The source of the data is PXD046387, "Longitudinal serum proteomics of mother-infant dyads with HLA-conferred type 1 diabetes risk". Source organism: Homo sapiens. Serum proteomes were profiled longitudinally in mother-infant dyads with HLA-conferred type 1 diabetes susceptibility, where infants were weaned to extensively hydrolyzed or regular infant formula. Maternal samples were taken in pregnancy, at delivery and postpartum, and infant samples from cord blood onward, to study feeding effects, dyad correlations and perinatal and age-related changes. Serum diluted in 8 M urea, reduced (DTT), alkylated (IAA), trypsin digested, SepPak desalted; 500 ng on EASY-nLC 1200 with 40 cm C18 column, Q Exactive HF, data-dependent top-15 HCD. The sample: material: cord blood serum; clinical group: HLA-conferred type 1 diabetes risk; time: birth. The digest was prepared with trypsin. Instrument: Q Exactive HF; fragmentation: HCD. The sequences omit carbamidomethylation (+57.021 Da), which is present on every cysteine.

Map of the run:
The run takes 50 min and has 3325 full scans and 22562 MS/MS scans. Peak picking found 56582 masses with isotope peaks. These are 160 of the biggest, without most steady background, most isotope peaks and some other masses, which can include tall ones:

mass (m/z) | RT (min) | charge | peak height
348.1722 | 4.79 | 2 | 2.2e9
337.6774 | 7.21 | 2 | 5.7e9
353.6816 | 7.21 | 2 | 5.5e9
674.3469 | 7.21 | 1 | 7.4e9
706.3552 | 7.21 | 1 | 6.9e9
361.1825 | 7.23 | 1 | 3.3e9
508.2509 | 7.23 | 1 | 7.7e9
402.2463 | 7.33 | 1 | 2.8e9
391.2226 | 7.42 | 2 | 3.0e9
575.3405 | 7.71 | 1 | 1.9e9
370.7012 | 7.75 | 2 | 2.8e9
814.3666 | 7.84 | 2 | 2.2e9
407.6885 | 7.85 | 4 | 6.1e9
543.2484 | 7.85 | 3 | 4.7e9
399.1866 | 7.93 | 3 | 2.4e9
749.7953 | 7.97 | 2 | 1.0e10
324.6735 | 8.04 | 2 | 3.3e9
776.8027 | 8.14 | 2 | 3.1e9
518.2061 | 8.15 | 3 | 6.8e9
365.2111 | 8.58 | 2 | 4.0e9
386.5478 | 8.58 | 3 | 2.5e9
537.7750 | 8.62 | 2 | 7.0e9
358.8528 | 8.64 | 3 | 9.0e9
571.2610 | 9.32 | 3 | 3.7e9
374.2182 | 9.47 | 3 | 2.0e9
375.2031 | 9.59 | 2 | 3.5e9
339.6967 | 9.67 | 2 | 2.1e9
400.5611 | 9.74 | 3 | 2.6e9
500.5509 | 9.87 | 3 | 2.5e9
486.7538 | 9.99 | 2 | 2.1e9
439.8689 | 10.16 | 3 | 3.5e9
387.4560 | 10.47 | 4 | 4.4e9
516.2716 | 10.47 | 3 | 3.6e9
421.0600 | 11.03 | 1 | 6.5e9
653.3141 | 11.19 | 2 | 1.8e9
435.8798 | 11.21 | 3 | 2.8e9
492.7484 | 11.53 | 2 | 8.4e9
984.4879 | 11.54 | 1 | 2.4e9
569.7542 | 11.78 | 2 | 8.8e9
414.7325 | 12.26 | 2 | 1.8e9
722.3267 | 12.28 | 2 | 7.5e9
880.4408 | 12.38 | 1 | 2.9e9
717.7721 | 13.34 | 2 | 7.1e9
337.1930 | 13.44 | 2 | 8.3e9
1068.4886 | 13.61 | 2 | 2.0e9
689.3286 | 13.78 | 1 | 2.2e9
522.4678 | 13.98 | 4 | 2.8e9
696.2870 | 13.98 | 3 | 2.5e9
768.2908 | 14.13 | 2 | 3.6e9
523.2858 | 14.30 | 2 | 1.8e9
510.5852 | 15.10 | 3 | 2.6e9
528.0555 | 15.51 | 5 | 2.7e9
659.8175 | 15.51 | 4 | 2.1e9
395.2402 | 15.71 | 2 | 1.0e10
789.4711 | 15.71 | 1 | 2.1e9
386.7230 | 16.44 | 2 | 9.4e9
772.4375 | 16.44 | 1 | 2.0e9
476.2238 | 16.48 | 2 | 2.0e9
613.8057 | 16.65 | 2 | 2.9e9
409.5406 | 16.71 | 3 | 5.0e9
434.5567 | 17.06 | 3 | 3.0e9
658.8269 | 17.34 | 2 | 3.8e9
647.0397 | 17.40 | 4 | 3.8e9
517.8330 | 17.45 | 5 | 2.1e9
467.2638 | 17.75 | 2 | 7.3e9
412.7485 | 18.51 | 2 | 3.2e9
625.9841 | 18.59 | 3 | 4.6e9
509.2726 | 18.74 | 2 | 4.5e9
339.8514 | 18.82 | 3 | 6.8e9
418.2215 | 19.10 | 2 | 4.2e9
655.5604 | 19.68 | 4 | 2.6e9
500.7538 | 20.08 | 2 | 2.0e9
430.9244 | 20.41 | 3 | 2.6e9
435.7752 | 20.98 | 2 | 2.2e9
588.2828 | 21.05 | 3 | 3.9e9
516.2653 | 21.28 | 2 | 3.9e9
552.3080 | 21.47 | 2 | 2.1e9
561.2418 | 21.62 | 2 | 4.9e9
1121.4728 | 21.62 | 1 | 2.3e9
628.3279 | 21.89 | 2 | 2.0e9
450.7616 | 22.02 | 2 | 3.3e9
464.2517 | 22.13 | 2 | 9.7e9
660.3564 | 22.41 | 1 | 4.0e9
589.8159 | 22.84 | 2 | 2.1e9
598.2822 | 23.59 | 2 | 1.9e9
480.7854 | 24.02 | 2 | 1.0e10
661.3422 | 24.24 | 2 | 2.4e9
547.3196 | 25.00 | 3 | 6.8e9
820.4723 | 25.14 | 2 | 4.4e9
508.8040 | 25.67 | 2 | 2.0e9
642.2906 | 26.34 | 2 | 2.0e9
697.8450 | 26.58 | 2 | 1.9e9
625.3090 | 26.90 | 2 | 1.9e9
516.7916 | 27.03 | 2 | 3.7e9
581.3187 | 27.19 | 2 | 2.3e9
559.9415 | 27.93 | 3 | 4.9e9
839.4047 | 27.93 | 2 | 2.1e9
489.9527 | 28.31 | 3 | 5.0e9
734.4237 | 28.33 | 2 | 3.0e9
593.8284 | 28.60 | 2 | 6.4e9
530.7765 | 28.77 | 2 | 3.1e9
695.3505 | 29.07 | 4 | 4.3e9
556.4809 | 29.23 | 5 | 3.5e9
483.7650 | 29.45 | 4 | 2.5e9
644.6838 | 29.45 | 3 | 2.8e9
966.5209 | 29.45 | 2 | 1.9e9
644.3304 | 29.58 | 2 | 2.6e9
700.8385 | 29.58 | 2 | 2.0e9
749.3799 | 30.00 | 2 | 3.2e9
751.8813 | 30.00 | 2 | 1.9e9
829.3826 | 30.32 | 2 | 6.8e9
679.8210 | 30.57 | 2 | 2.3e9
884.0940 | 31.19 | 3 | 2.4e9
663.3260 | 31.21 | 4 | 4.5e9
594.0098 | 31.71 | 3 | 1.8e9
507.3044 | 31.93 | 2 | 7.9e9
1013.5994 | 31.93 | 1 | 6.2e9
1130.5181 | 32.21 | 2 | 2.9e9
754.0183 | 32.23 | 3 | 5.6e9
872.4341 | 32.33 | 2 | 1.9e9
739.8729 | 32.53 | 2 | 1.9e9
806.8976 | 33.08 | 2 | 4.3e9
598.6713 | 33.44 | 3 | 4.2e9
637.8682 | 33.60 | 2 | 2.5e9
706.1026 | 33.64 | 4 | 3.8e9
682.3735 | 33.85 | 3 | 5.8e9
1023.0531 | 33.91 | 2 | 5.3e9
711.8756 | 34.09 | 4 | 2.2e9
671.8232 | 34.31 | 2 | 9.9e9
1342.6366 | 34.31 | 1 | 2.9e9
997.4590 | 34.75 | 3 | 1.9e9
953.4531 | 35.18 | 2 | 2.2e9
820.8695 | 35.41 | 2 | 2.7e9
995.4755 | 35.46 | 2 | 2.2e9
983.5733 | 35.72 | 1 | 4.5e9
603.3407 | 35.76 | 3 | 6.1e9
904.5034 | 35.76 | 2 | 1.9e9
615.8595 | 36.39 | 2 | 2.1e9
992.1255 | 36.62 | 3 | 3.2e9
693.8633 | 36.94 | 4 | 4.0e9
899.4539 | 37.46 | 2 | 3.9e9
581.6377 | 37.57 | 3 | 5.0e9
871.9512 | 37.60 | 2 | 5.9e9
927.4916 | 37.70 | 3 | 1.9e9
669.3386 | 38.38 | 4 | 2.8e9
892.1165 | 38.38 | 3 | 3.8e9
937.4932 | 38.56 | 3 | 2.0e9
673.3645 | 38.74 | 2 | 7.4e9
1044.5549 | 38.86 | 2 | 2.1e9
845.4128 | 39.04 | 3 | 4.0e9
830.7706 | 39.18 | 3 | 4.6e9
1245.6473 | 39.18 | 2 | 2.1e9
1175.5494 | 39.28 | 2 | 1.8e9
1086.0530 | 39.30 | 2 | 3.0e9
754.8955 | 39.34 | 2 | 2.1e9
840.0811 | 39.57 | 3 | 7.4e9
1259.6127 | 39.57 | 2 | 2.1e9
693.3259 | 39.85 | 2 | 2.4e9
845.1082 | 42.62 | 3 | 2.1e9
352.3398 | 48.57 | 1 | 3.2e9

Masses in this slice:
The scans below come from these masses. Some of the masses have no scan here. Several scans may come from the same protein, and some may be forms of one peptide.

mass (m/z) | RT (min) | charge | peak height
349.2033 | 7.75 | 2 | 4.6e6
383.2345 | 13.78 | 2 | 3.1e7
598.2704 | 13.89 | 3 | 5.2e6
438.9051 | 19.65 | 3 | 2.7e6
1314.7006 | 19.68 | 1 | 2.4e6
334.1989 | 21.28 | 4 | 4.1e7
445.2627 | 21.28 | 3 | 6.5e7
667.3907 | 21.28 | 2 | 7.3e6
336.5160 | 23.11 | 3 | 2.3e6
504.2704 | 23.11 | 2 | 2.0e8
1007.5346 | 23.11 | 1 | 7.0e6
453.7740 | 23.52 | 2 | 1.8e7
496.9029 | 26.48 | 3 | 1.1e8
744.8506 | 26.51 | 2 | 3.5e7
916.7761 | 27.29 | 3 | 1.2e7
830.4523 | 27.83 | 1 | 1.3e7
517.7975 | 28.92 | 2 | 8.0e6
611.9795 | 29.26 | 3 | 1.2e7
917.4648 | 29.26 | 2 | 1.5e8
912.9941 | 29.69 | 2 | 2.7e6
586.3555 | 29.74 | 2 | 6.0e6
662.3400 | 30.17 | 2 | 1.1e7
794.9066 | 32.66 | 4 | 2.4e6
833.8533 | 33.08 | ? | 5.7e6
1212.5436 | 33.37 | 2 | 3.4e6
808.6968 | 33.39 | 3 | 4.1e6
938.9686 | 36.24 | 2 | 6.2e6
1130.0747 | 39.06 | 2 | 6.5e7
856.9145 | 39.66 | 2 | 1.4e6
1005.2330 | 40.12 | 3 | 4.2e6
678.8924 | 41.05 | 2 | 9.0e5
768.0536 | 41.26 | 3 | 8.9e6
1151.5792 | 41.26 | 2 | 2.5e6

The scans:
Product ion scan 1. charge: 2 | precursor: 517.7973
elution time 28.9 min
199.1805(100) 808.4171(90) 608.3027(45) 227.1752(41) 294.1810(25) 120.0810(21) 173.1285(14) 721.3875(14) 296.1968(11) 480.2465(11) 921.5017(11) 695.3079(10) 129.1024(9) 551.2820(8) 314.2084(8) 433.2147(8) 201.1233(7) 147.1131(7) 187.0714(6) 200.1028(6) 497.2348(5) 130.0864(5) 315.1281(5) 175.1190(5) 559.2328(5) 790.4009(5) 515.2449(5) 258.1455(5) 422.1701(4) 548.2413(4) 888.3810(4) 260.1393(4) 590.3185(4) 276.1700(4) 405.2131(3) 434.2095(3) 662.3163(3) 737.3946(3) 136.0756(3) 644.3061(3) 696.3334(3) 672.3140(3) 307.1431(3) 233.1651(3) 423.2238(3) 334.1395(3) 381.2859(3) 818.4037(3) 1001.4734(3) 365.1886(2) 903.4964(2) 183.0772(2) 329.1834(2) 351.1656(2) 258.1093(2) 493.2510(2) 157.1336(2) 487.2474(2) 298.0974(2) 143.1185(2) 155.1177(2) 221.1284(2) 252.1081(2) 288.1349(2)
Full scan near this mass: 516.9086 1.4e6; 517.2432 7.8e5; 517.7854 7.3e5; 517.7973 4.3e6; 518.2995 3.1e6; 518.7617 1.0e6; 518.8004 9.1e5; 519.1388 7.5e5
What it could be:
1. LLSLGAGEFK | high, 99%
From: Coagulation factor V (F5, P12259)
Interpreted peaks: {"199.1805": "a2", "808.4171": "y8", "608.3027": "y6", "227.1752": "b2", "294.1810": "y2", "120.0810": "imm. F", "173.1285": "int. LS-CO", "721.3875": "y7", "296.1968": "b3-H2O", "480.2465": "y4", "921.5017": "y9", "129.1024": "y1-H2O", "551.2820": "y5", "314.2084": "b3", "201.1233": "int. LS", "147.1131": "y1", "187.0714": "int. GE", "130.0864": "y1-NH3", "315.1281": "int. GAGE", "258.1455": "int. SLG", "276.1700": "y2-H2O", "405.2131": "y3-H2O", "423.2238": "y3", "334.1395": "int. GEF", "903.4964": "y9-H2O", "329.1834": "int. SLGA", "258.1093": "int. AGE"}

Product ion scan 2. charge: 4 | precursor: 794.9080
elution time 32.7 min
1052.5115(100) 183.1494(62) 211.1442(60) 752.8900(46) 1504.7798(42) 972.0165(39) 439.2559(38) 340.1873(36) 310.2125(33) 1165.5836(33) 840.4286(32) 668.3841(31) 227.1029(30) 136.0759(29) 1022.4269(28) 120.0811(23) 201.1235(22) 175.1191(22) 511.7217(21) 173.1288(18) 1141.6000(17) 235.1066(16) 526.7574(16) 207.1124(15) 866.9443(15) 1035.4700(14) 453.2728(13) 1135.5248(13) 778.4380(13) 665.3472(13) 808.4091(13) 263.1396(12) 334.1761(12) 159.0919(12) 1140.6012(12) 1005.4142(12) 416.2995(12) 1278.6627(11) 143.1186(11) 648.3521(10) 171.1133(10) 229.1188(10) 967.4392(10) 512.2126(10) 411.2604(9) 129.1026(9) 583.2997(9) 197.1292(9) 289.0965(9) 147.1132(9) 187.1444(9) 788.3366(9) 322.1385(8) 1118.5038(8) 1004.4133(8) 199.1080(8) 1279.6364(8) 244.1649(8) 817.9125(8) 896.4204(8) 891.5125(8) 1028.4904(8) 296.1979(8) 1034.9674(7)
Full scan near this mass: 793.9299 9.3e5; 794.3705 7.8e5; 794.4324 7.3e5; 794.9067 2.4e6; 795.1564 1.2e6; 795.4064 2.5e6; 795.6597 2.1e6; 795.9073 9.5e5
What it could be:
1. YASICQQNGIVPIVEPEILPDGDHDLKR | high, 99%
From: Fructose-bisphosphate aldolase A (ALDOA, P04075) (or a close relative)
Interpreted peaks: {"1052.5115": "y9", "183.1494": "int. PI-CO", "211.1442": "int. PI", "752.8900": "y13 2+", "1504.7798": "y13", "972.0165": "y17 2+", "439.2559": "int. PIVE", "340.1873": "int. PEI", "310.2125": "int. IVP", "1165.5836": "y10", "840.4286": "y7", "668.3841": "y5", "227.1029": "int. EP", "136.0759": "imm. Y", "1022.4269": "b9", "201.1235": "int. SI", "175.1191": "y1", "173.1288": "int. SI-CO", "235.1066": "b2", "526.7574": "y9 2+", "207.1124": "a2", "866.9443": "y15 2+", "1035.4700": "y9-NH3", "453.2728": "int. PEIL", "1135.5248": "b10", "665.3472": "int. PIVEPE", "808.4091": "y14-H2O 2+", "1005.4142": "b9-NH3", "416.2995": "y3", "1278.6627": "y11", "143.1186": "int. GI-CO", "648.3521": "y17 3+", "171.1133": "int. GI", "229.1188": "int. VE", "583.2997": "y10 2+", "197.1292": "int. VP", "289.0965": "int. CQ", "322.1385": "b3", "1118.5038": "b10-NH3", "1004.4133": "b9-H2O", "199.1080": "int. EP-CO"}

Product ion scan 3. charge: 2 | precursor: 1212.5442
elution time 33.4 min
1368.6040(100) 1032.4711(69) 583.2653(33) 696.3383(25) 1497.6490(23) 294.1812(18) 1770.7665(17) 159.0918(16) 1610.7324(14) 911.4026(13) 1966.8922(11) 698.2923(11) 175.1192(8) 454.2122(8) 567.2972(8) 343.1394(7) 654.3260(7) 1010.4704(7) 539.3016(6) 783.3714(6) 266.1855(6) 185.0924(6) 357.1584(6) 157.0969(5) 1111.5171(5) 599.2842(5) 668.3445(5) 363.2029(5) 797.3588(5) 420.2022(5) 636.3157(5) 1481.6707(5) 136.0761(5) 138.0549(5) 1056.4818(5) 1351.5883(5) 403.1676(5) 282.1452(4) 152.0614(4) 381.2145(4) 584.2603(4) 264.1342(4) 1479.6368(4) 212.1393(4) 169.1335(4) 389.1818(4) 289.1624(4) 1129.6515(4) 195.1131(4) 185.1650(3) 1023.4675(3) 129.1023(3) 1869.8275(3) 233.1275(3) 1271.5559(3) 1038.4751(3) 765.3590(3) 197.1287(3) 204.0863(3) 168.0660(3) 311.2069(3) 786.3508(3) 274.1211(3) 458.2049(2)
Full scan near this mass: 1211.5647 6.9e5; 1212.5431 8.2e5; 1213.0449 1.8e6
What it could be:
1. WSSPPVCLEPCTVNVDYMNR | high, 99%
From: Coagulation factor XIII B chain (F13B, P05160)
Interpreted peaks: {"1368.6040": "y11", "1032.4711": "y17 2+", "583.2653": "y4", "696.3383": "int. PPVCLE", "1497.6490": "y12", "294.1812": "int. PPV", "1770.7665": "y14", "159.0918": "imm. W", "1610.7324": "y13", "911.4026": "y7", "1966.8922": "y16", "698.2923": "y5", "175.1192": "y1", "454.2122": "int. PPVC", "567.2972": "int. PPVCL", "343.1394": "b3-H2O", "654.3260": "b6", "1010.4704": "y8", "185.0924": "int. SP", "357.1584": "int. PVC", "157.0969": "int. SP-CO", "1111.5171": "y9", "599.2842": "int. PVCLE", "797.3588": "y6", "420.2022": "y3", "636.3157": "b6-H2O", "136.0761": "imm. Y", "1056.4818": "b9", "1351.5883": "y11-NH3", "403.1676": "int. CLE", "282.1452": "int. SPP", "381.2145": "int. SPPV", "264.1342": "int. SPP-H2O", "1479.6368": "y12-H2O", "169.1335": "int. PV-CO", "289.1624": "y2", "195.1131": "int. PP", "1023.4675": "y17-H2O 2+", "1869.8275": "y15", "1271.5559": "y10", "1038.4751": "b9-H2O", "197.1287": "int. PV", "274.1211": "b2", "458.2049": "b4"}

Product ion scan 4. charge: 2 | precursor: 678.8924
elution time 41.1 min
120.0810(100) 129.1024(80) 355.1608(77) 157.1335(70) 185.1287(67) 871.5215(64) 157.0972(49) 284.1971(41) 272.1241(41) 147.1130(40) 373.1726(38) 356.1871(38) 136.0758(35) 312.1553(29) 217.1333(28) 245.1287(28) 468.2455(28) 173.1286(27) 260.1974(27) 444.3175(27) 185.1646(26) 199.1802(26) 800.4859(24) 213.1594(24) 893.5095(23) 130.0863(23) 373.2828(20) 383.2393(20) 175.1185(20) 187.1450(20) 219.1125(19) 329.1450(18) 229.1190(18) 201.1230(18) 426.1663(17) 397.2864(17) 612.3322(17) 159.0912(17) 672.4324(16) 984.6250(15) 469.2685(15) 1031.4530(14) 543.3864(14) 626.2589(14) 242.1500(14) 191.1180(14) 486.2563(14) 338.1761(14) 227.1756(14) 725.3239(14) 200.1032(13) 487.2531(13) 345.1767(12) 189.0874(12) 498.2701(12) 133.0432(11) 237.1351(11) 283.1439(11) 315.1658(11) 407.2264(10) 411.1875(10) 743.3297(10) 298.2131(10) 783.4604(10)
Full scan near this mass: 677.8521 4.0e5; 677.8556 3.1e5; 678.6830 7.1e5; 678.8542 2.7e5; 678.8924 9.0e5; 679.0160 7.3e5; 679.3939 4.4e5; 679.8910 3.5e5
What it could be:
1. (carb)-LDTLAQEVALLK | fairly high, 90%
From: Tetranectin (CLEC3B, P05452)
Interpreted peaks: {"129.1024": "a1", "355.1608": "b3-H2O", "871.5215": "y8", "157.0972": "b1", "284.1971": "int. VAL", "272.1241": "b2", "147.1130": "y1", "373.1726": "b3", "468.2455": "b4-H2O", "260.1974": "y2", "444.3175": "y4", "800.4859": "y7", "130.0863": "y1-NH3", "373.2828": "y3", "329.1450": "int. AQE", "672.4324": "y6", "543.3864": "y5", "486.2563": "b4", "345.1767": "a3", "298.2131": "int. ALL", "783.4604": "y7-NH3"}

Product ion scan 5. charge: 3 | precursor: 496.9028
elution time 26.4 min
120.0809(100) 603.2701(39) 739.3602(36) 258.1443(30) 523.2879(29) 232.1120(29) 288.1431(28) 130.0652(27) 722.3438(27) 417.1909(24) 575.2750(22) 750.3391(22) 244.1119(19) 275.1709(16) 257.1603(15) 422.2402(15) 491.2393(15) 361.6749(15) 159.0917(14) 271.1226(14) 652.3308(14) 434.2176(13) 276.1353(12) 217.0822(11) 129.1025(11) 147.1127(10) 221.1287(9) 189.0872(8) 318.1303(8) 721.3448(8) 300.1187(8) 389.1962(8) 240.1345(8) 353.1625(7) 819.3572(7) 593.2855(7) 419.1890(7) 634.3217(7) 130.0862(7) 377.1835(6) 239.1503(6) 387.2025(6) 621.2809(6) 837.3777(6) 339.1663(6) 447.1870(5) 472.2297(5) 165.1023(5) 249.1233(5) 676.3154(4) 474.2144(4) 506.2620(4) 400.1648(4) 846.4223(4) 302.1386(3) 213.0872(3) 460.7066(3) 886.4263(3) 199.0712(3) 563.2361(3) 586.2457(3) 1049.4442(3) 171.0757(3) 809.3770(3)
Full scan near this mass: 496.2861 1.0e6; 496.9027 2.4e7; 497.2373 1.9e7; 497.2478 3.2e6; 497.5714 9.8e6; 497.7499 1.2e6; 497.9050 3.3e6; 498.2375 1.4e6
What it could be:
1. MREWFSETFQK | high, 99%
From: Apolipoprotein C-I (APOC1, P02654)
Interpreted peaks: {"120.0809": "imm. F", "603.2701": "b4", "739.3602": "y6", "258.1443": "y2-NH3", "523.2879": "y4", "722.3438": "a5", "417.1909": "b3", "575.2750": "a4", "750.3391": "b5", "275.1709": "y2", "257.1603": "y2-H2O", "422.2402": "y3", "361.6749": "y6-NH3 2+", "159.0917": "imm. W", "271.1226": "b2-NH3", "652.3308": "y5", "276.1353": "int. FQ", "217.0822": "int. SE", "129.1025": "y1-H2O", "147.1127": "y1", "221.1287": "int. TF-CO", "189.0872": "int. SE-CO", "318.1303": "int. SET", "721.3448": "y6-H2O", "300.1187": "int. SET-H2O", "389.1962": "a3", "819.3572": "b6-H2O", "419.1890": "b6 2+", "634.3217": "y5-H2O", "130.0862": "y1-NH3", "377.1835": "int. TFQ", "837.3777": "b6", "472.2297": "int. REW", "249.1233": "int. TF", "506.2620": "y4-NH3", "400.1648": "b3-NH3", "302.1386": "b4 2+", "886.4263": "y7", "199.0712": "int. SE-H2O", "586.2457": "b4-NH3", "1049.4442": "b8-H2O", "809.3770": "a6"}

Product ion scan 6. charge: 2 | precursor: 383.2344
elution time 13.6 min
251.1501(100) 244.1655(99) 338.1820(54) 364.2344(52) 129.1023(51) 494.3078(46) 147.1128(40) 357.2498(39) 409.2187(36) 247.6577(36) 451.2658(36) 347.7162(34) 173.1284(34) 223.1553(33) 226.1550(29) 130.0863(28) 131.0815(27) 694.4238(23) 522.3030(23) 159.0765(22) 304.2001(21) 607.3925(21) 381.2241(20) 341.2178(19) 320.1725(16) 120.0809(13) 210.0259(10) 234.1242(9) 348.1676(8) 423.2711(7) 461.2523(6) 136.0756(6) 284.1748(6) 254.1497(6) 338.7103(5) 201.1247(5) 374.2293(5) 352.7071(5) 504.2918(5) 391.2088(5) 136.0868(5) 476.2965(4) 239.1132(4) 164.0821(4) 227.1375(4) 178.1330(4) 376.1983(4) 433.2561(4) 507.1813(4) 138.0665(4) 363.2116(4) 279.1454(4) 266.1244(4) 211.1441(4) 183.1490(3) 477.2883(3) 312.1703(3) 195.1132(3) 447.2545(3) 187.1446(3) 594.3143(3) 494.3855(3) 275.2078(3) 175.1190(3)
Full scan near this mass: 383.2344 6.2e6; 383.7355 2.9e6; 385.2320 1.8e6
What it could be:
1. ASLHLPK | high, 99%
From: Alpha-1-antitrypsin (SERPINA1, P01009)
Interpreted peaks: {"251.1501": "int. LH", "244.1655": "y2", "338.1820": "int. SLH", "364.2344": "int. LHL", "129.1023": "y1-H2O", "494.3078": "y4", "147.1128": "y1", "357.2498": "y3", "409.2187": "b4", "247.6577": "y4 2+", "451.2658": "int. SLHL", "347.7162": "y6 2+", "173.1284": "int. SL-CO", "223.1553": "int. LH-CO", "226.1550": "y2-H2O", "130.0863": "y1-NH3", "131.0815": "a2", "694.4238": "y6", "522.3030": "b5", "159.0765": "b2", "304.2001": "y5 2+", "607.3925": "y5", "381.2241": "a4", "320.1725": "int. SLH-H2O", "254.1497": "b3-H2O", "338.7103": "y6-H2O 2+", "201.1247": "int. SL", "374.2293": "precursor-H2O 2+", "504.2918": "b5-H2O", "391.2088": "b4-H2O", "476.2965": "y4-H2O", "227.1375": "y2-NH3", "211.1441": "int. LP", "183.1490": "int. LP-CO"}

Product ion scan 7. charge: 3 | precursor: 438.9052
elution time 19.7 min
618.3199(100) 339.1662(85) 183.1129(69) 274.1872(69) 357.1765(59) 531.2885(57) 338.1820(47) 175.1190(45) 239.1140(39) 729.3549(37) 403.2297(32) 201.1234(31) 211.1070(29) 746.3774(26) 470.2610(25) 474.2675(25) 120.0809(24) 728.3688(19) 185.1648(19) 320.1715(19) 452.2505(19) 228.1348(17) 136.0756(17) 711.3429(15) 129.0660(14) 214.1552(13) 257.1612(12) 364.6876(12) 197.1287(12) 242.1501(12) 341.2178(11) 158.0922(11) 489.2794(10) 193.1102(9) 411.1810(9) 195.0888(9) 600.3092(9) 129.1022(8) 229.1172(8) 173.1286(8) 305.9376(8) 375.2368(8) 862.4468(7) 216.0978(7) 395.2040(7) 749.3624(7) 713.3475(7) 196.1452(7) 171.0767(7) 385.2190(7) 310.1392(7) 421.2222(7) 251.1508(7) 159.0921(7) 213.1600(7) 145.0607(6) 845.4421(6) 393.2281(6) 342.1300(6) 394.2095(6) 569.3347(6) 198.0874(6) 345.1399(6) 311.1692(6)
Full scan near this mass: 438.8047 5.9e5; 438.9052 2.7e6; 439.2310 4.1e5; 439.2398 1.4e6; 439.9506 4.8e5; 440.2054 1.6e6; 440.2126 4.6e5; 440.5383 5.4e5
What it could be:
1. Q(deam)VQLVQSGAEVR | fairly high, 85%
2. QVQ(deam)LVQSGAEVR | very low, 15%
From: Immunoglobulin epsilon heavy chain (P0DOX4)
Interpreted peaks (top candidate): {"618.3199": "y6", "339.1662": "b3-H2O", "274.1872": "y2", "357.1765": "b3", "531.2885": "y5", "175.1190": "y1", "729.3549": "y7-NH3", "403.2297": "y3", "201.1234": "a2", "211.1070": "b2-H2O", "746.3774": "y7", "470.2610": "b4", "474.2675": "y4", "728.3688": "y7-H2O", "185.1648": "int. LV-CO", "452.2505": "b4-H2O", "228.1348": "int. VQ", "129.0660": "int. GA", "214.1552": "int. QL-CO", "257.1612": "y2-NH3", "364.6876": "y7-H2O 2+", "242.1501": "int. QL", "341.2178": "int. VQL", "158.0922": "y1-NH3", "193.1102": "y3-H2O 2+", "600.3092": "y6-H2O", "229.1172": "b2", "216.0978": "int. QS", "385.2190": "y3-H2O", "213.1600": "int. LV", "145.0607": "int. SG", "845.4421": "y8", "569.3347": "b5", "198.0874": "int. QS-H2O", "345.1399": "int. SGAE"}

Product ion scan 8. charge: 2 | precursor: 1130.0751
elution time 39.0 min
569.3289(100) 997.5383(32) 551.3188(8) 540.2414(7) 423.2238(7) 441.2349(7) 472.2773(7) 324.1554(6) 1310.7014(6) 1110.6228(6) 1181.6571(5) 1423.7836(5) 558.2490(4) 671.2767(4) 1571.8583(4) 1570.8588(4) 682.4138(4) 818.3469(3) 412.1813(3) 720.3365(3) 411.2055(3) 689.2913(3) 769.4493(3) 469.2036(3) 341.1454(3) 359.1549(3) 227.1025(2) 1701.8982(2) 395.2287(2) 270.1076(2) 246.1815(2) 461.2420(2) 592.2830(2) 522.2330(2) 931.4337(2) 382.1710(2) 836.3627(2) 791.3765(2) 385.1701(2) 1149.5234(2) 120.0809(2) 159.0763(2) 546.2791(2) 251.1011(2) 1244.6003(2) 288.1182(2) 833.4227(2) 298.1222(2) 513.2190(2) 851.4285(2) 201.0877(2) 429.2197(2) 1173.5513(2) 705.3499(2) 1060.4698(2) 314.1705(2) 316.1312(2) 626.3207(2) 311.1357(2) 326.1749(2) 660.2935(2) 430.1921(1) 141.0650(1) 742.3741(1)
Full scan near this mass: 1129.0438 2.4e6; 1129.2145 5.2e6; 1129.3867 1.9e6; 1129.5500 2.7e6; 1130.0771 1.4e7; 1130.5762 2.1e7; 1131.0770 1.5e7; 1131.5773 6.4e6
What it could be:
1. GTEAAGAMFLEAIPMSIPPEVK | high, 99%
From: Alpha-1-antitrypsin (SERPINA1, P01009)
Interpreted peaks: {"569.3289": "y5", "997.5383": "y9", "551.3188": "y5-H2O", "540.2414": "b7-H2O", "423.2238": "int. PPEV", "472.2773": "y4", "324.1554": "int. PPE", "1310.7014": "y12", "1110.6228": "y10", "1181.6571": "y11", "1423.7836": "y13", "558.2490": "b7", "671.2767": "b8-H2O", "1571.8583": "y14 13C", "1570.8588": "y14", "682.4138": "y6", "818.3469": "b9-H2O", "412.1813": "b5-H2O", "689.2913": "b8", "769.4493": "y7", "469.2036": "b6-H2O", "341.1454": "b4-H2O", "359.1549": "b4", "227.1025": "int. PE", "1701.8982": "y15", "395.2287": "int. SIPP", "270.1076": "b3-H2O", "246.1815": "y2", "461.2420": "int. FLEA", "931.4337": "b10-H2O", "836.3627": "b9", "1149.5234": "b12", "120.0809": "imm. F", "159.0763": "b2", "1244.6003": "b13-H2O", "288.1182": "b3", "298.1222": "int. PMS-H2O", "201.0877": "int. EA", "429.2197": "int. IPMS", "1060.4698": "b11-H2O", "314.1705": "int. LEA", "316.1312": "int. PMS", "430.1921": "b5", "141.0650": "b2-H2O"}

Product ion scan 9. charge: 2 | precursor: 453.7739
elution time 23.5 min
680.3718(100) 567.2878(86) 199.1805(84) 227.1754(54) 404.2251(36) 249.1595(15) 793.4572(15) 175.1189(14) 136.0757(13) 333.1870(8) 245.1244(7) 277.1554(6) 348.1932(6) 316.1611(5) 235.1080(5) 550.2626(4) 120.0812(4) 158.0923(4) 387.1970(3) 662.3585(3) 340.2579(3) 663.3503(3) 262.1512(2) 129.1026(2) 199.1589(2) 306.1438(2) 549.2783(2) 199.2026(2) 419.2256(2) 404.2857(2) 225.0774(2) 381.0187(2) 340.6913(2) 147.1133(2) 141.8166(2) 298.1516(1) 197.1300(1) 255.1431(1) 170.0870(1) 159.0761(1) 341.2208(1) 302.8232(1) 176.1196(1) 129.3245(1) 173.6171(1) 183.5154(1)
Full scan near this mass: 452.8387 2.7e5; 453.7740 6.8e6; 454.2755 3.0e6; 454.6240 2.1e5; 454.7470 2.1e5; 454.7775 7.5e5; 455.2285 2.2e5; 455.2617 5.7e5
What it could be:
1. LLLSFWK | medium, 70%
2. something else | very low, 30%
From: Inactive phospholipase D5 (PLD5, Q8N7P1), if the peptide is right
Interpreted peaks: {"680.3718": "y5", "567.2878": "y4", "199.1805": "a2", "227.1754": "b2", "793.4572": "y6", "333.1870": "y2", "348.1932": "int. LSF", "316.1611": "y2-NH3", "235.1080": "int. SF", "550.2626": "y4-NH3", "120.0812": "imm. F", "662.3585": "y5-H2O", "340.2579": "b3", "663.3503": "y5-NH3", "129.1026": "y1-H2O", "549.2783": "y4-H2O", "340.6913": "y5 2+", "147.1133": "y1"}

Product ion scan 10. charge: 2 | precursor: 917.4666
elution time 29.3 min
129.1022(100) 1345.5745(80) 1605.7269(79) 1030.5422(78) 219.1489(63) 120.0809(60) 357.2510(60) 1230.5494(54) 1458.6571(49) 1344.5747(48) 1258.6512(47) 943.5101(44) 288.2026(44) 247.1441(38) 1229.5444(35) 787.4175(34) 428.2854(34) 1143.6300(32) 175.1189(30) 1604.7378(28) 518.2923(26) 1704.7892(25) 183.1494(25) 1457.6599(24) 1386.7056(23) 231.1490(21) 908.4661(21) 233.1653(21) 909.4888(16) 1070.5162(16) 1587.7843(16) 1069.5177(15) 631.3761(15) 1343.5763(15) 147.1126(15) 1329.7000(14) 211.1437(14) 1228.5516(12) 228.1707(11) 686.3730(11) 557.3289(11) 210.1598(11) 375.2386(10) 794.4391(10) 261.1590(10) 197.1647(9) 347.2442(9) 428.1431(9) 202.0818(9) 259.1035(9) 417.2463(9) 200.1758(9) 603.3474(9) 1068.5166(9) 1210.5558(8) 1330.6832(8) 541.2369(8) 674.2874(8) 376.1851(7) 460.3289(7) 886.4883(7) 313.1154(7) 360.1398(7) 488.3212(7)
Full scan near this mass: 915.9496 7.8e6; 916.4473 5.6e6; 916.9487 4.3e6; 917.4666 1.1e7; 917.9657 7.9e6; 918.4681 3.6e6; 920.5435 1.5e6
What it could be:
1. VFSNGADLSGVTEEAPLK | high, 99%
From: Alpha-1-antitrypsin (SERPINA1, P01009)
Interpreted peaks: {"129.1022": "y1-H2O", "1030.5422": "y10", "219.1489": "a2", "120.0809": "imm. F", "357.2510": "y3", "1258.6512": "y12", "943.5101": "y9", "247.1441": "b2", "787.4175": "y7", "428.2854": "y4", "1143.6300": "y11", "1386.7056": "y14", "908.4661": "precursor-H2O 2+", "1587.7843": "y16", "147.1126": "y1", "1329.7000": "y13", "686.3730": "y6", "557.3289": "y5", "259.1035": "int. SNG", "886.4883": "y8", "360.1398": "int. TEE"}
Probable second peptide in the scan: KVFLDCCNYITELR/2 at m/z 915.95, with y1 175.1189, b2 228.1707, y2 288.2026, b3 375.2386, y3 417.2463, b4 488.3212, y4 518.2923, b5 603.3474, y5 631.3761, y6 794.4391, y8 1068.5166, y9 1228.5516, y10 1343.5763

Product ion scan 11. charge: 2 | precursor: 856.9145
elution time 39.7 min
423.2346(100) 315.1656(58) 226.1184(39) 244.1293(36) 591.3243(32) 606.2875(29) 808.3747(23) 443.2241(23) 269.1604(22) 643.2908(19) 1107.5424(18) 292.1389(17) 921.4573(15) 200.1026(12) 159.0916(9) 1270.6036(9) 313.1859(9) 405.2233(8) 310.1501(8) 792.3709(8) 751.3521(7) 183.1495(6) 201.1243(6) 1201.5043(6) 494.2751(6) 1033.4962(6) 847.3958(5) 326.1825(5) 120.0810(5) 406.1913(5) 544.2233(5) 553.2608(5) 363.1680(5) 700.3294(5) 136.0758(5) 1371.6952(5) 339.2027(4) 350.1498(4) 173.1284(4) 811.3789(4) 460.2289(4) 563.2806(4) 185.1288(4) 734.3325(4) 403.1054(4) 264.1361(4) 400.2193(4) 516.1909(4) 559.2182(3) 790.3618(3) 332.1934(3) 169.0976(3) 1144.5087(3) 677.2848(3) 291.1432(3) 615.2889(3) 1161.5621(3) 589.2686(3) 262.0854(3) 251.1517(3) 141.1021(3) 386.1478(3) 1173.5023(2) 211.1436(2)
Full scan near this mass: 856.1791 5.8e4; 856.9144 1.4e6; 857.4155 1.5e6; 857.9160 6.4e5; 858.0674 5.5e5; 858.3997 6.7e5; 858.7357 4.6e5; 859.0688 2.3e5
What it could be:
1. (carb)-SIAQYWLGCPAPGHL | fairly high, 90%
From: Vitronectin (VTN, P04004)
Interpreted peaks: {"423.2346": "y4", "315.1656": "b3", "226.1184": "b2-H2O", "244.1293": "b2", "591.3243": "y6", "606.2875": "b5", "808.3747": "y8", "443.2241": "b4", "269.1604": "y2", "1107.5424": "y10", "292.1389": "int. PGH", "921.4573": "y9", "200.1026": "int. AQ", "159.0916": "imm. W", "1270.6036": "y11", "313.1859": "int. IAQ", "405.2233": "y4-H2O", "792.3709": "b6", "751.3521": "y7", "494.2751": "y5", "326.1825": "y3", "363.1680": "int. AQY", "136.0758": "imm. Y", "350.1498": "int. YW", "460.2289": "int. PAPGH", "185.1288": "int. IA", "169.0976": "int. PA", "251.1517": "y2-H2O", "141.1021": "int. PA-CO", "386.1478": "int. GCPA"}

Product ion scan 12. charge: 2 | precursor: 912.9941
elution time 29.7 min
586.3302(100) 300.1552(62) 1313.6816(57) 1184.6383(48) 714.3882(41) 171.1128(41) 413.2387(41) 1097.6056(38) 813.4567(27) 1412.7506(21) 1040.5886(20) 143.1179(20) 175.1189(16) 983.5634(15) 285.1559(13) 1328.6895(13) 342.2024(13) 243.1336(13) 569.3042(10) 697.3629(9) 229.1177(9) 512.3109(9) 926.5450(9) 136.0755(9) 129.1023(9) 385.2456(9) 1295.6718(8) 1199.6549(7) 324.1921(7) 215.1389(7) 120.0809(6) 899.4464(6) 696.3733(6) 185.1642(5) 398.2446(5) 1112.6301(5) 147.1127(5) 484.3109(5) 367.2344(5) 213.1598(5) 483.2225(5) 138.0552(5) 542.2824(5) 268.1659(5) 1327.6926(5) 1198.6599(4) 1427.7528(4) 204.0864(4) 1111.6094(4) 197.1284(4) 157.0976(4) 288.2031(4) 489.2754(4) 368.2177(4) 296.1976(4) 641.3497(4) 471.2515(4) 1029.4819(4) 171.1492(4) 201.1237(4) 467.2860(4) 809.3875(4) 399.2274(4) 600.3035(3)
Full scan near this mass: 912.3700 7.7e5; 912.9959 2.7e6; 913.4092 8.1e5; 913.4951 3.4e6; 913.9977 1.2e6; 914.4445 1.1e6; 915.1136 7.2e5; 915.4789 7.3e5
What it could be:
1. VQLVESGEGLVQPGGSLR | fairly high, 85%
2. something else | very low, 15%
From: Immunoglobulin heavy variable 3-64 (IGHV3-64, A0A075B6Q5)
Interpreted peaks: {"586.3302": "y6", "300.1552": "int. EGL", "714.3882": "y7", "813.4567": "y8", "175.1189": "y1", "983.5634": "y10", "342.2024": "int. LVE", "569.3042": "y6-NH3", "697.3629": "y7-NH3", "926.5450": "y9", "324.1921": "b3-NH3", "899.4464": "b9", "696.3733": "y7-H2O", "288.2031": "y2", "489.2754": "y5"}

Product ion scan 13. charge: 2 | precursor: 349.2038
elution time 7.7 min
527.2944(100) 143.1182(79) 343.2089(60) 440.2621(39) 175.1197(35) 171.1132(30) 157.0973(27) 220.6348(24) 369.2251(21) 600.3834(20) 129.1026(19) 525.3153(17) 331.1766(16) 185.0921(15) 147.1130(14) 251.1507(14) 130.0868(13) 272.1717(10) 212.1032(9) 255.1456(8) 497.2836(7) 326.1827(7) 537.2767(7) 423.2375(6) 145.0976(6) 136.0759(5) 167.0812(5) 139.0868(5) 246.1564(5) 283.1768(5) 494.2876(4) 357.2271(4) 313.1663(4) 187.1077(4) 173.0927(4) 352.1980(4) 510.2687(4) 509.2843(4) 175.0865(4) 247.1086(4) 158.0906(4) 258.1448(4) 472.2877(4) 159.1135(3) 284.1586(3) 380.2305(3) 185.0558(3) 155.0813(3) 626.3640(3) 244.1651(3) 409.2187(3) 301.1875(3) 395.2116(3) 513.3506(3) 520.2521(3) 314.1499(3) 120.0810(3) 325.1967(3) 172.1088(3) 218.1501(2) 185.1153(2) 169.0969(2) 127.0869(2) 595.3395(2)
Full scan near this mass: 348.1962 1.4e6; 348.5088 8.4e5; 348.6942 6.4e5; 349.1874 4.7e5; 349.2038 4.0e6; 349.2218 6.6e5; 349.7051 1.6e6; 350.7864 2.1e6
What it could be:
1. GLSPPAR | medium, 70%
2. AVSPPAR | very low, 10%
3. something else | very low, 20%
Interpreted peaks (top candidate): {"527.2944": "y5", "143.1182": "a2", "343.2089": "y3", "440.2621": "y4", "175.1197": "y1", "171.1132": "b2", "157.0973": "int. SP-CO", "220.6348": "y4 2+", "185.0921": "int. SP", "255.1456": "y5-H2O 2+", "326.1827": "y3-NH3", "423.2375": "y4-NH3", "167.0812": "int. SP-H2O", "246.1564": "y2", "510.2687": "y5-NH3", "509.2843": "y5-H2O", "158.0906": "y1-NH3", "258.1448": "b3", "325.1967": "y3-H2O", "169.0969": "int. PA"}

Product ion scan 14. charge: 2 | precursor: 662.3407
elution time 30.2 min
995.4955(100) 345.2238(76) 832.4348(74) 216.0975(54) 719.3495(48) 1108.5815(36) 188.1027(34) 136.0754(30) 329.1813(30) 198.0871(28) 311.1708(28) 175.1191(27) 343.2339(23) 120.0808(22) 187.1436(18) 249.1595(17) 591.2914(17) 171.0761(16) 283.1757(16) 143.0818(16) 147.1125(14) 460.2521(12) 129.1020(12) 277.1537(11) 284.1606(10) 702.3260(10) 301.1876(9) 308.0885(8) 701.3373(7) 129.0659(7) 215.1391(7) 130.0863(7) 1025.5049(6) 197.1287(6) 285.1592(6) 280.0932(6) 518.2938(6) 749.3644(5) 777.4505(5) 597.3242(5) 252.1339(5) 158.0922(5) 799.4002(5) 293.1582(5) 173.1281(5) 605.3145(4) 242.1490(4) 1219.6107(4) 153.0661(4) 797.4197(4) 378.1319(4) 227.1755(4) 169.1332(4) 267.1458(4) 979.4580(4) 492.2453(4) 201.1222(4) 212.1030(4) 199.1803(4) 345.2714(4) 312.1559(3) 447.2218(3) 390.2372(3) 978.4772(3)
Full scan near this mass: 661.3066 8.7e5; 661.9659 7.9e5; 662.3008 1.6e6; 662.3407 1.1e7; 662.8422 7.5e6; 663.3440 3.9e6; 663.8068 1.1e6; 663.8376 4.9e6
What it could be:
1. NTLYLQMGS(fo)LR | fairly high, 85%
2. something else | very low, 15%
From: Immunoglobulin heavy variable 3-64 (IGHV3-64, A0A075B6Q5)
Interpreted peaks: {"995.4955": "y8", "832.4348": "y7", "216.0975": "b2", "719.3495": "y6", "1108.5815": "y9", "188.1027": "a2", "136.0754": "imm. Y", "329.1813": "b3", "198.0871": "b2-H2O", "311.1708": "b3-H2O", "175.1191": "y1", "187.1436": "int. TL-CO", "249.1595": "int. LY-CO", "591.2914": "y5", "460.2521": "y4", "277.1537": "int. LY", "702.3260": "y6-NH3", "301.1876": "a3", "701.3373": "y6-H2O", "215.1391": "int. TL", "197.1287": "int. TL-H2O", "518.2938": "int. LYLQ", "158.0922": "y1-NH3", "605.3145": "y10 2+", "242.1490": "int. LQ", "492.2453": "b4", "312.1559": "b3-NH3", "390.2372": "int. LYL", "978.4772": "y8-NH3"}

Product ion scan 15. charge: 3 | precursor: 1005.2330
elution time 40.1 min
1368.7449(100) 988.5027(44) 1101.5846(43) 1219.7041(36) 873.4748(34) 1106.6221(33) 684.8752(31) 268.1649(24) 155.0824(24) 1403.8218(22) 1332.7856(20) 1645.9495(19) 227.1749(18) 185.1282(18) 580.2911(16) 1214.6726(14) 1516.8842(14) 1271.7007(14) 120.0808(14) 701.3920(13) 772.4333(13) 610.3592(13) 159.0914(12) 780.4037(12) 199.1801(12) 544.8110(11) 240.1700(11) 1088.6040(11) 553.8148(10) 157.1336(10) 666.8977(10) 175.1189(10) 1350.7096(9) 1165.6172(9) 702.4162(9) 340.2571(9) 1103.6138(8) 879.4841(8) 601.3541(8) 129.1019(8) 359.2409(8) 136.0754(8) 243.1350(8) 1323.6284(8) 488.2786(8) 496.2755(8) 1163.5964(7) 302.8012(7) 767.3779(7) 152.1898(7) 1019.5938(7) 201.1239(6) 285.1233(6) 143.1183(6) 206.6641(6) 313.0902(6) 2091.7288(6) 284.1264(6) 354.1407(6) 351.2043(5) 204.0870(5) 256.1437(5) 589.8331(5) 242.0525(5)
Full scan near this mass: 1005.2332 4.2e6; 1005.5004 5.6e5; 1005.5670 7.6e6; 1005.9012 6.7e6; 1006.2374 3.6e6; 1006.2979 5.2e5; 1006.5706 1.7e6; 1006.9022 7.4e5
What it could be:
1. LLLLDLSHNSLLALEPGILDTANVEALR | high, 99%
From: Vasorin (VASN, Q6EMK4)
Interpreted peaks: {"1368.7449": "y13", "988.5027": "y9", "1101.5846": "y10", "1219.7041": "b11", "873.4748": "y8", "1106.6221": "b10", "684.8752": "y13 2+", "268.1649": "int. PGI", "155.0824": "int. PG", "1403.8218": "b13", "1332.7856": "b12", "1645.9495": "b15", "227.1749": "b2", "185.1282": "int. LA", "1214.6726": "y11", "1516.8842": "b14", "1271.7007": "y12", "701.3920": "y6", "772.4333": "y7", "610.3592": "b11 2+", "199.1801": "a2", "544.8110": "b10-H2O 2+", "1088.6040": "b10-H2O", "553.8148": "b10 2+", "157.1336": "int. LA-CO", "666.8977": "b12 2+", "175.1189": "y1", "702.4162": "b13 2+", "340.2571": "b3", "601.3541": "b11-H2O 2+", "359.2409": "y3", "243.1350": "int. LE", "488.2786": "y4", "496.2755": "int. PGILD", "1019.5938": "b9", "201.1239": "int. LS", "351.2043": "y6 2+"}

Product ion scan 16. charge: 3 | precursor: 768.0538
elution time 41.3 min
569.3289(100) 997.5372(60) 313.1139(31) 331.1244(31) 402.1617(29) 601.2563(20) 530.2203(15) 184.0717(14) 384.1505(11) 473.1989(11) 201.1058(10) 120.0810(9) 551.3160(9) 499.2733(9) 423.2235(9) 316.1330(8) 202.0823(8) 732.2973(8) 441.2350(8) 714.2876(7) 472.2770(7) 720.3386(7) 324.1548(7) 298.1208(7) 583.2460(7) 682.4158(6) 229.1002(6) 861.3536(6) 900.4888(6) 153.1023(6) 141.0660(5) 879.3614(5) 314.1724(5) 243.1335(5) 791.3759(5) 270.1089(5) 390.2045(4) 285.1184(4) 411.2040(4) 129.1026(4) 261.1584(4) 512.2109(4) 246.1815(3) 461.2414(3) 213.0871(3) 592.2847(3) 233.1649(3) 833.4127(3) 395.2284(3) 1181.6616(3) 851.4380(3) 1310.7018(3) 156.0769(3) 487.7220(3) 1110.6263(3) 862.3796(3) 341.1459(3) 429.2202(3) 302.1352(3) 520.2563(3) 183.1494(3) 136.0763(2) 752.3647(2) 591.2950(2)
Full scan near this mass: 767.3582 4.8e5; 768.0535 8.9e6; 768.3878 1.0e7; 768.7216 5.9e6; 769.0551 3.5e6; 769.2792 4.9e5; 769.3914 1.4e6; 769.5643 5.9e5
Relative to scan 8, the neutral mass is about 43.00 Da heavier. The peaks in common include that scan's y2, y4, y5, y6, y9, y10, y11 and y12. Shifted by that mass: that scan's b2 to 202.0823, b3 to 331.1244, b4 to 402.1617, b5 to 473.1989, b7 to 601.2563.
What it could be:
1. (carb)-GTEAAGAMFLEAIPMSIPPEVK | fairly high, 85%
2. something else | very low, 15%
From: Alpha-1-antitrypsin (SERPINA1, P01009)
Interpreted peaks: {"569.3289": "y5", "997.5372": "y9", "313.1139": "b3-H2O", "331.1244": "b3", "402.1617": "b4", "601.2563": "b7", "530.2203": "b6", "184.0717": "b2-H2O", "384.1505": "b4-H2O", "473.1989": "b5", "201.1058": "int. PM-CO", "120.0810": "imm. F", "551.3160": "y5-H2O", "499.2733": "y9 2+", "423.2235": "int. PPEV", "316.1330": "int. PMS", "202.0823": "b2", "732.2973": "b8", "714.2876": "b8-H2O", "472.2770": "y4", "324.1548": "int. PPE", "298.1208": "int. PMS-H2O", "583.2460": "b7-H2O", "682.4158": "y6", "229.1002": "int. PM", "861.3536": "b9-H2O", "900.4888": "y8", "879.3614": "b9", "314.1724": "int. LEA", "243.1335": "int. LE", "390.2045": "int. FLE", "129.1026": "y1-H2O", "261.1584": "int. FL", "512.2109": "b6-H2O", "246.1815": "y2", "461.2414": "int. FLEA", "233.1649": "int. FL-CO", "395.2284": "int. SIPP", "1181.6616": "y11", "1310.7018": "y12", "1110.6263": "y10", "302.1352": "int. TEA"}

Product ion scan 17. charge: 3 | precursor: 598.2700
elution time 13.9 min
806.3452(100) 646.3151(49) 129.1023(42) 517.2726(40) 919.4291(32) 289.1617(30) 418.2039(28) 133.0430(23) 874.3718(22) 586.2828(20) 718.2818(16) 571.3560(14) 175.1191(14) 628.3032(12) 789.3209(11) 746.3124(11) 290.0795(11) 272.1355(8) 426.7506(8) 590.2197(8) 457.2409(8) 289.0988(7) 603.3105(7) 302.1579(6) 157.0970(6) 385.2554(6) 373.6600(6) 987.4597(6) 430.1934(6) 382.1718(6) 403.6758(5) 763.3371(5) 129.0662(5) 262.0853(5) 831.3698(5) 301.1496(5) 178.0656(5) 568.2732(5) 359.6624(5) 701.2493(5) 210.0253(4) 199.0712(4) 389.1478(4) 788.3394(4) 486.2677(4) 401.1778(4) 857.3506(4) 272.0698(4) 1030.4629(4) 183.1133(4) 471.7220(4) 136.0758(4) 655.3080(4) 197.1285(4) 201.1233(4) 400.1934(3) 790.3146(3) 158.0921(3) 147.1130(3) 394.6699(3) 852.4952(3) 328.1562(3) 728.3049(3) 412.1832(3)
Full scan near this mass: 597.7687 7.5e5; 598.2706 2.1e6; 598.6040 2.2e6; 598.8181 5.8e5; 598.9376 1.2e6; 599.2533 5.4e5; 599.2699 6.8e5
What it could be:
1. GVKGDECQLCEVENR | high, 99%
From: Attractin (ATRN, O75882)
Interpreted peaks: {"806.3452": "y6", "646.3151": "y5", "129.1023": "a2", "517.2726": "y4", "919.4291": "y7", "289.1617": "y2", "418.2039": "y3", "133.0430": "imm. C(cam)", "874.3718": "b8", "586.2828": "b6", "175.1191": "y1", "628.3032": "y5-H2O", "789.3209": "y6-NH3", "746.3124": "b7", "290.0795": "int. EC", "272.1355": "y2-NH3", "457.2409": "b5", "289.0988": "int. CQ", "157.0970": "b2", "373.6600": "b7 2+", "987.4597": "b9", "430.1934": "int. KGDE", "403.6758": "y6 2+", "262.0853": "int. EC-CO", "301.1496": "int. KGD", "568.2732": "b6-H2O", "389.1478": "int. CEV", "788.3394": "y6-H2O", "401.1778": "y3-NH3", "857.3506": "b8-NH3", "272.0698": "int. EC-H2O", "1030.4629": "y8-NH3", "400.1934": "y3-H2O", "158.0921": "y1-NH3", "394.6699": "y6-H2O 2+", "728.3049": "b7-H2O"}

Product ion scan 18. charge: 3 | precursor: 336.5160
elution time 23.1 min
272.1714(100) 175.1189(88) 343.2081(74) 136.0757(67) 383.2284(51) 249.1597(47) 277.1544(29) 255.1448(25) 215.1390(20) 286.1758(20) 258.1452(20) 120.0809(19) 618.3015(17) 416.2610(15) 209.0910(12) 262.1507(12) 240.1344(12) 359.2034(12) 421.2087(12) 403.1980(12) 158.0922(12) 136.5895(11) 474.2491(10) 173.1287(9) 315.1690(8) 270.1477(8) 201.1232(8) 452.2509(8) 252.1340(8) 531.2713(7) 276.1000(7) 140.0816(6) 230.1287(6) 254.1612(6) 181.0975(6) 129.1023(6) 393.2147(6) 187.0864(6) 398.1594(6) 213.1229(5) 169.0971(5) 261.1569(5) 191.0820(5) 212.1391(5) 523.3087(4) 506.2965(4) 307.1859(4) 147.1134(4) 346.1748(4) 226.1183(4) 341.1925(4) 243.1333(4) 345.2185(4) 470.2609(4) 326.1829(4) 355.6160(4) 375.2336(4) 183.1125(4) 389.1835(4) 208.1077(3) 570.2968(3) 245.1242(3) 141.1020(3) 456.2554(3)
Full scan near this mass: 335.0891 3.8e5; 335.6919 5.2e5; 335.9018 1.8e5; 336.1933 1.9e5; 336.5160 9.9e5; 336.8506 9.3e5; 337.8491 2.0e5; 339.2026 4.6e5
What it could be:
1. IYISGMAPR | high, 99%
From: Vitronectin (VTN, P04004)
Interpreted peaks: {"272.1714": "y2", "175.1189": "y1", "343.2081": "y3", "136.0757": "imm. Y", "249.1597": "a2", "277.1544": "b2", "255.1448": "y2-NH3", "258.1452": "int. ISG", "618.3015": "y6", "240.1344": "int. ISG-H2O", "421.2087": "int. YISG", "158.0922": "y1-NH3", "136.5895": "y2 2+", "474.2491": "y4", "173.1287": "int. IS-CO", "201.1232": "int. IS", "531.2713": "y5", "276.1000": "int. SGM", "254.1612": "y2-H2O", "169.0971": "int. AP", "326.1829": "y3-NH3", "183.1125": "int. IS-H2O", "389.1835": "int. ISGM", "141.1020": "int. AP-CO"}

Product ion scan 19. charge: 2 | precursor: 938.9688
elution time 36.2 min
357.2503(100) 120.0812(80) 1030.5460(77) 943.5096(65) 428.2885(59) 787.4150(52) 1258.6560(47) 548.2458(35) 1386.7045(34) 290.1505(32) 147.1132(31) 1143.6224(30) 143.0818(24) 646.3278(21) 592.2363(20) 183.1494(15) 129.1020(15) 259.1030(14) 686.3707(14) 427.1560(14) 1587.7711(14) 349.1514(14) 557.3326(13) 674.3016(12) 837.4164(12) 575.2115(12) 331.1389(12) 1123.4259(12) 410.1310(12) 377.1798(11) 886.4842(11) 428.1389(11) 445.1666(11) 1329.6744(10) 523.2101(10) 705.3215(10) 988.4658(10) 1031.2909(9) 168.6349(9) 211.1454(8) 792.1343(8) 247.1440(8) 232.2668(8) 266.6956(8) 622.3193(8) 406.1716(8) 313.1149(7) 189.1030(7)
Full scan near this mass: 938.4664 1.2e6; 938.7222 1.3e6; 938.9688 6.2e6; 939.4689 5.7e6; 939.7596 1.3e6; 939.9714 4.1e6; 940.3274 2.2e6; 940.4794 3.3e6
Relative to scan 10, this peptide measures about 43.00 Da heavier. The peaks in common include that scan's y8, y9, y10, y11, y12, y13, y14 and y16. Moved by the same mass: that scan's b2 to 290.1505.
What it could be:
1. (carb)-VFSNGADLSGVTEEAPLK | medium, 75%
2. something else | very low, 25%
From: Alpha-1-antitrypsin (SERPINA1, P01009), if the peptide is right
Interpreted peaks: {"357.2503": "y3", "120.0812": "imm. F", "1030.5460": "y10", "943.5096": "y9", "428.2885": "y4", "787.4150": "y7", "1258.6560": "y12", "548.2458": "b5", "1386.7045": "y14", "290.1505": "b2", "147.1132": "y1", "1143.6224": "y11", "143.0818": "b1", "183.1494": "int. PL-CO", "129.1020": "y1-H2O", "259.1030": "int. SNG", "686.3707": "y6", "1587.7711": "y16", "349.1514": "int. FSN", "557.3326": "y5", "331.1389": "int. FSN-H2O", "377.1798": "b3", "886.4842": "y8", "1329.6744": "y13", "211.1454": "int. PL", "406.1716": "int. FSNG"}

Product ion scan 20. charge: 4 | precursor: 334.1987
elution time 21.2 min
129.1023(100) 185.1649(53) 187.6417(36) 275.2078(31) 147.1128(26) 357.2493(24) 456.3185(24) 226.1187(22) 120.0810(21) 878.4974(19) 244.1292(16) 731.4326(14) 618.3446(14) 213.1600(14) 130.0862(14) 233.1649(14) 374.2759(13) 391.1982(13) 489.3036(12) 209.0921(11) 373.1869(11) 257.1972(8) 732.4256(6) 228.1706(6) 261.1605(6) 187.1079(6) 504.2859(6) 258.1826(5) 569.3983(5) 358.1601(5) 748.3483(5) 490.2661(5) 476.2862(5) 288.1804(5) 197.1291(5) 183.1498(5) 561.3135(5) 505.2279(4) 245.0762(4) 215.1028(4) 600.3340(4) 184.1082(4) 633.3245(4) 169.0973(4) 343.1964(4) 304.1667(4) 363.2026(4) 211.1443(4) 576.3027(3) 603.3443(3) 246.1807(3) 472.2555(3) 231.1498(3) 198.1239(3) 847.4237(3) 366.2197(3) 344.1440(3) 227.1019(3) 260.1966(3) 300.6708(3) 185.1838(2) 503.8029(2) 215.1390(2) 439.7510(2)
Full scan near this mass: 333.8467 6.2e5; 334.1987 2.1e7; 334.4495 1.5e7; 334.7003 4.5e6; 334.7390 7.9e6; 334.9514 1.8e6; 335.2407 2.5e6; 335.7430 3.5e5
What it could be:
1. LVDKFLEDVKK | high, 99%
From: Alpha-1-antitrypsin (SERPINA1, P01009)
Interpreted peaks: {"129.1023": "y1-H2O", "185.1649": "a2", "187.6417": "y3 2+", "275.2078": "y2", "147.1128": "y1", "357.2493": "y3-NH3", "120.0810": "imm. F", "878.4974": "y7", "244.1292": "int. DK", "731.4326": "y6", "618.3446": "y5", "213.1600": "b2", "130.0862": "y1-NH3", "233.1649": "int. FL-CO", "374.2759": "y3", "391.1982": "int. DKF", "489.3036": "y4", "257.1972": "y2-H2O", "228.1706": "int. VK", "261.1605": "int. FL", "187.1079": "int. VD-CO", "258.1826": "y2-NH3", "358.1601": "int. LED", "490.2661": "int. VDKF", "561.3135": "y9 2+", "505.2279": "int. FLED", "245.0762": "int. ED", "215.1028": "int. VD", "600.3340": "y5-H2O", "343.1964": "int. VDK", "603.3443": "b5", "366.2197": "y6 2+", "344.1440": "int. EDV", "300.6708": "y5-H2O 2+", "503.8029": "y8 2+", "439.7510": "y7 2+"}

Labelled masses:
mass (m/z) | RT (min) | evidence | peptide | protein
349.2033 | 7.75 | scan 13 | GLSPPAR (uncertain) | -
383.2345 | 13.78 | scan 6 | ASLHLPK | SERPINA1
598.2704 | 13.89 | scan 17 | GVKGDECQLCEVENR | ATRN
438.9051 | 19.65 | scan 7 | Q(deam)VQLVQSGAEVR (site uncertain) | Immunoglobulin epsilon heavy chain (P0DOX4)
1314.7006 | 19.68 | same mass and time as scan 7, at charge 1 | Q(deam)VQLVQSGAEVR (site uncertain) | Immunoglobulin epsilon heavy chain (P0DOX4)
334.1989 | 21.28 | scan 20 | LVDKFLEDVKK | SERPINA1
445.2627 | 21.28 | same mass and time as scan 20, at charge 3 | LVDKFLEDVKK | SERPINA1
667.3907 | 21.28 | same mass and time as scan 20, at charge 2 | LVDKFLEDVKK | SERPINA1
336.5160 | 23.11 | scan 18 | IYISGMAPR | VTN
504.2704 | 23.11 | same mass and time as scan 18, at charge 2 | IYISGMAPR | VTN
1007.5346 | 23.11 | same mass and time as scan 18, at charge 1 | IYISGMAPR | VTN
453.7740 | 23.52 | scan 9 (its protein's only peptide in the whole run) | LLLSFWK (uncertain) | PLD5, if the peptide is right (rests on one peptide)
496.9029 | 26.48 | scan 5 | MREWFSETFQK | APOC1
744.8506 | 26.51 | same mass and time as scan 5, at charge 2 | MREWFSETFQK | APOC1
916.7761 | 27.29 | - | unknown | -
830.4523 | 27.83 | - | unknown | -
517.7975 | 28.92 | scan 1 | LLSLGAGEFK | F5
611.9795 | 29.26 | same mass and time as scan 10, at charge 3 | VFSNGADLSGVTEEAPLK | SERPINA1
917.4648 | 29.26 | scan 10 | VFSNGADLSGVTEEAPLK | SERPINA1
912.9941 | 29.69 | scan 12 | VQLVESGEGLVQPGGSLR | IGHV3-64
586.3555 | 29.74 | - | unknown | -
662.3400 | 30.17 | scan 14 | NTLYLQMGS(fo)LR | IGHV3-64
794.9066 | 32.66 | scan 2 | YASICQQNGIVPIVEPEILPDGDHDLKR | ALDOA (or a close relative)
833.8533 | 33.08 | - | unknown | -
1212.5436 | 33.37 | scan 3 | WSSPPVCLEPCTVNVDYMNR | F13B
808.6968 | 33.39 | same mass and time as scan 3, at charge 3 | WSSPPVCLEPCTVNVDYMNR | F13B
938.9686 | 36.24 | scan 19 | (carb)-VFSNGADLSGVTEEAPLK (uncertain) | SERPINA1, if the peptide is right
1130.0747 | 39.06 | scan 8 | GTEAAGAMFLEAIPMSIPPEVK | SERPINA1
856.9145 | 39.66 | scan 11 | (carb)-SIAQYWLGCPAPGHL | VTN
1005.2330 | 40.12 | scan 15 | LLLLDLSHNSLLALEPGILDTANVEALR | VASN
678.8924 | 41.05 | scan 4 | (carb)-LDTLAQEVALLK | CLEC3B
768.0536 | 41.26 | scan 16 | (carb)-GTEAAGAMFLEAIPMSIPPEVK | SERPINA1
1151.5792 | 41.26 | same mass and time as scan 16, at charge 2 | (carb)-GTEAAGAMFLEAIPMSIPPEVK | SERPINA1

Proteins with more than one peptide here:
- Scans 6, 8, 10, 16 and 20: 4 peptides of Alpha-1-antitrypsin (SERPINA1, P01009). These scans cover residues 150-160, 308-314, 335-352 and 368-389 of its 418 residues. Scan 19 may belong here too.
- Scans 11 and 18: 2 peptides of Vitronectin (VTN, P04004). These scans cover residues 354-362 and 464-478 of its 478 residues.
- Scans 12 and 14: 2 peptides of Immunoglobulin heavy variable 3-64 (IGHV3-64, A0A075B6Q5). These scans cover residues 22-39 and 97-107 of its 118 residues.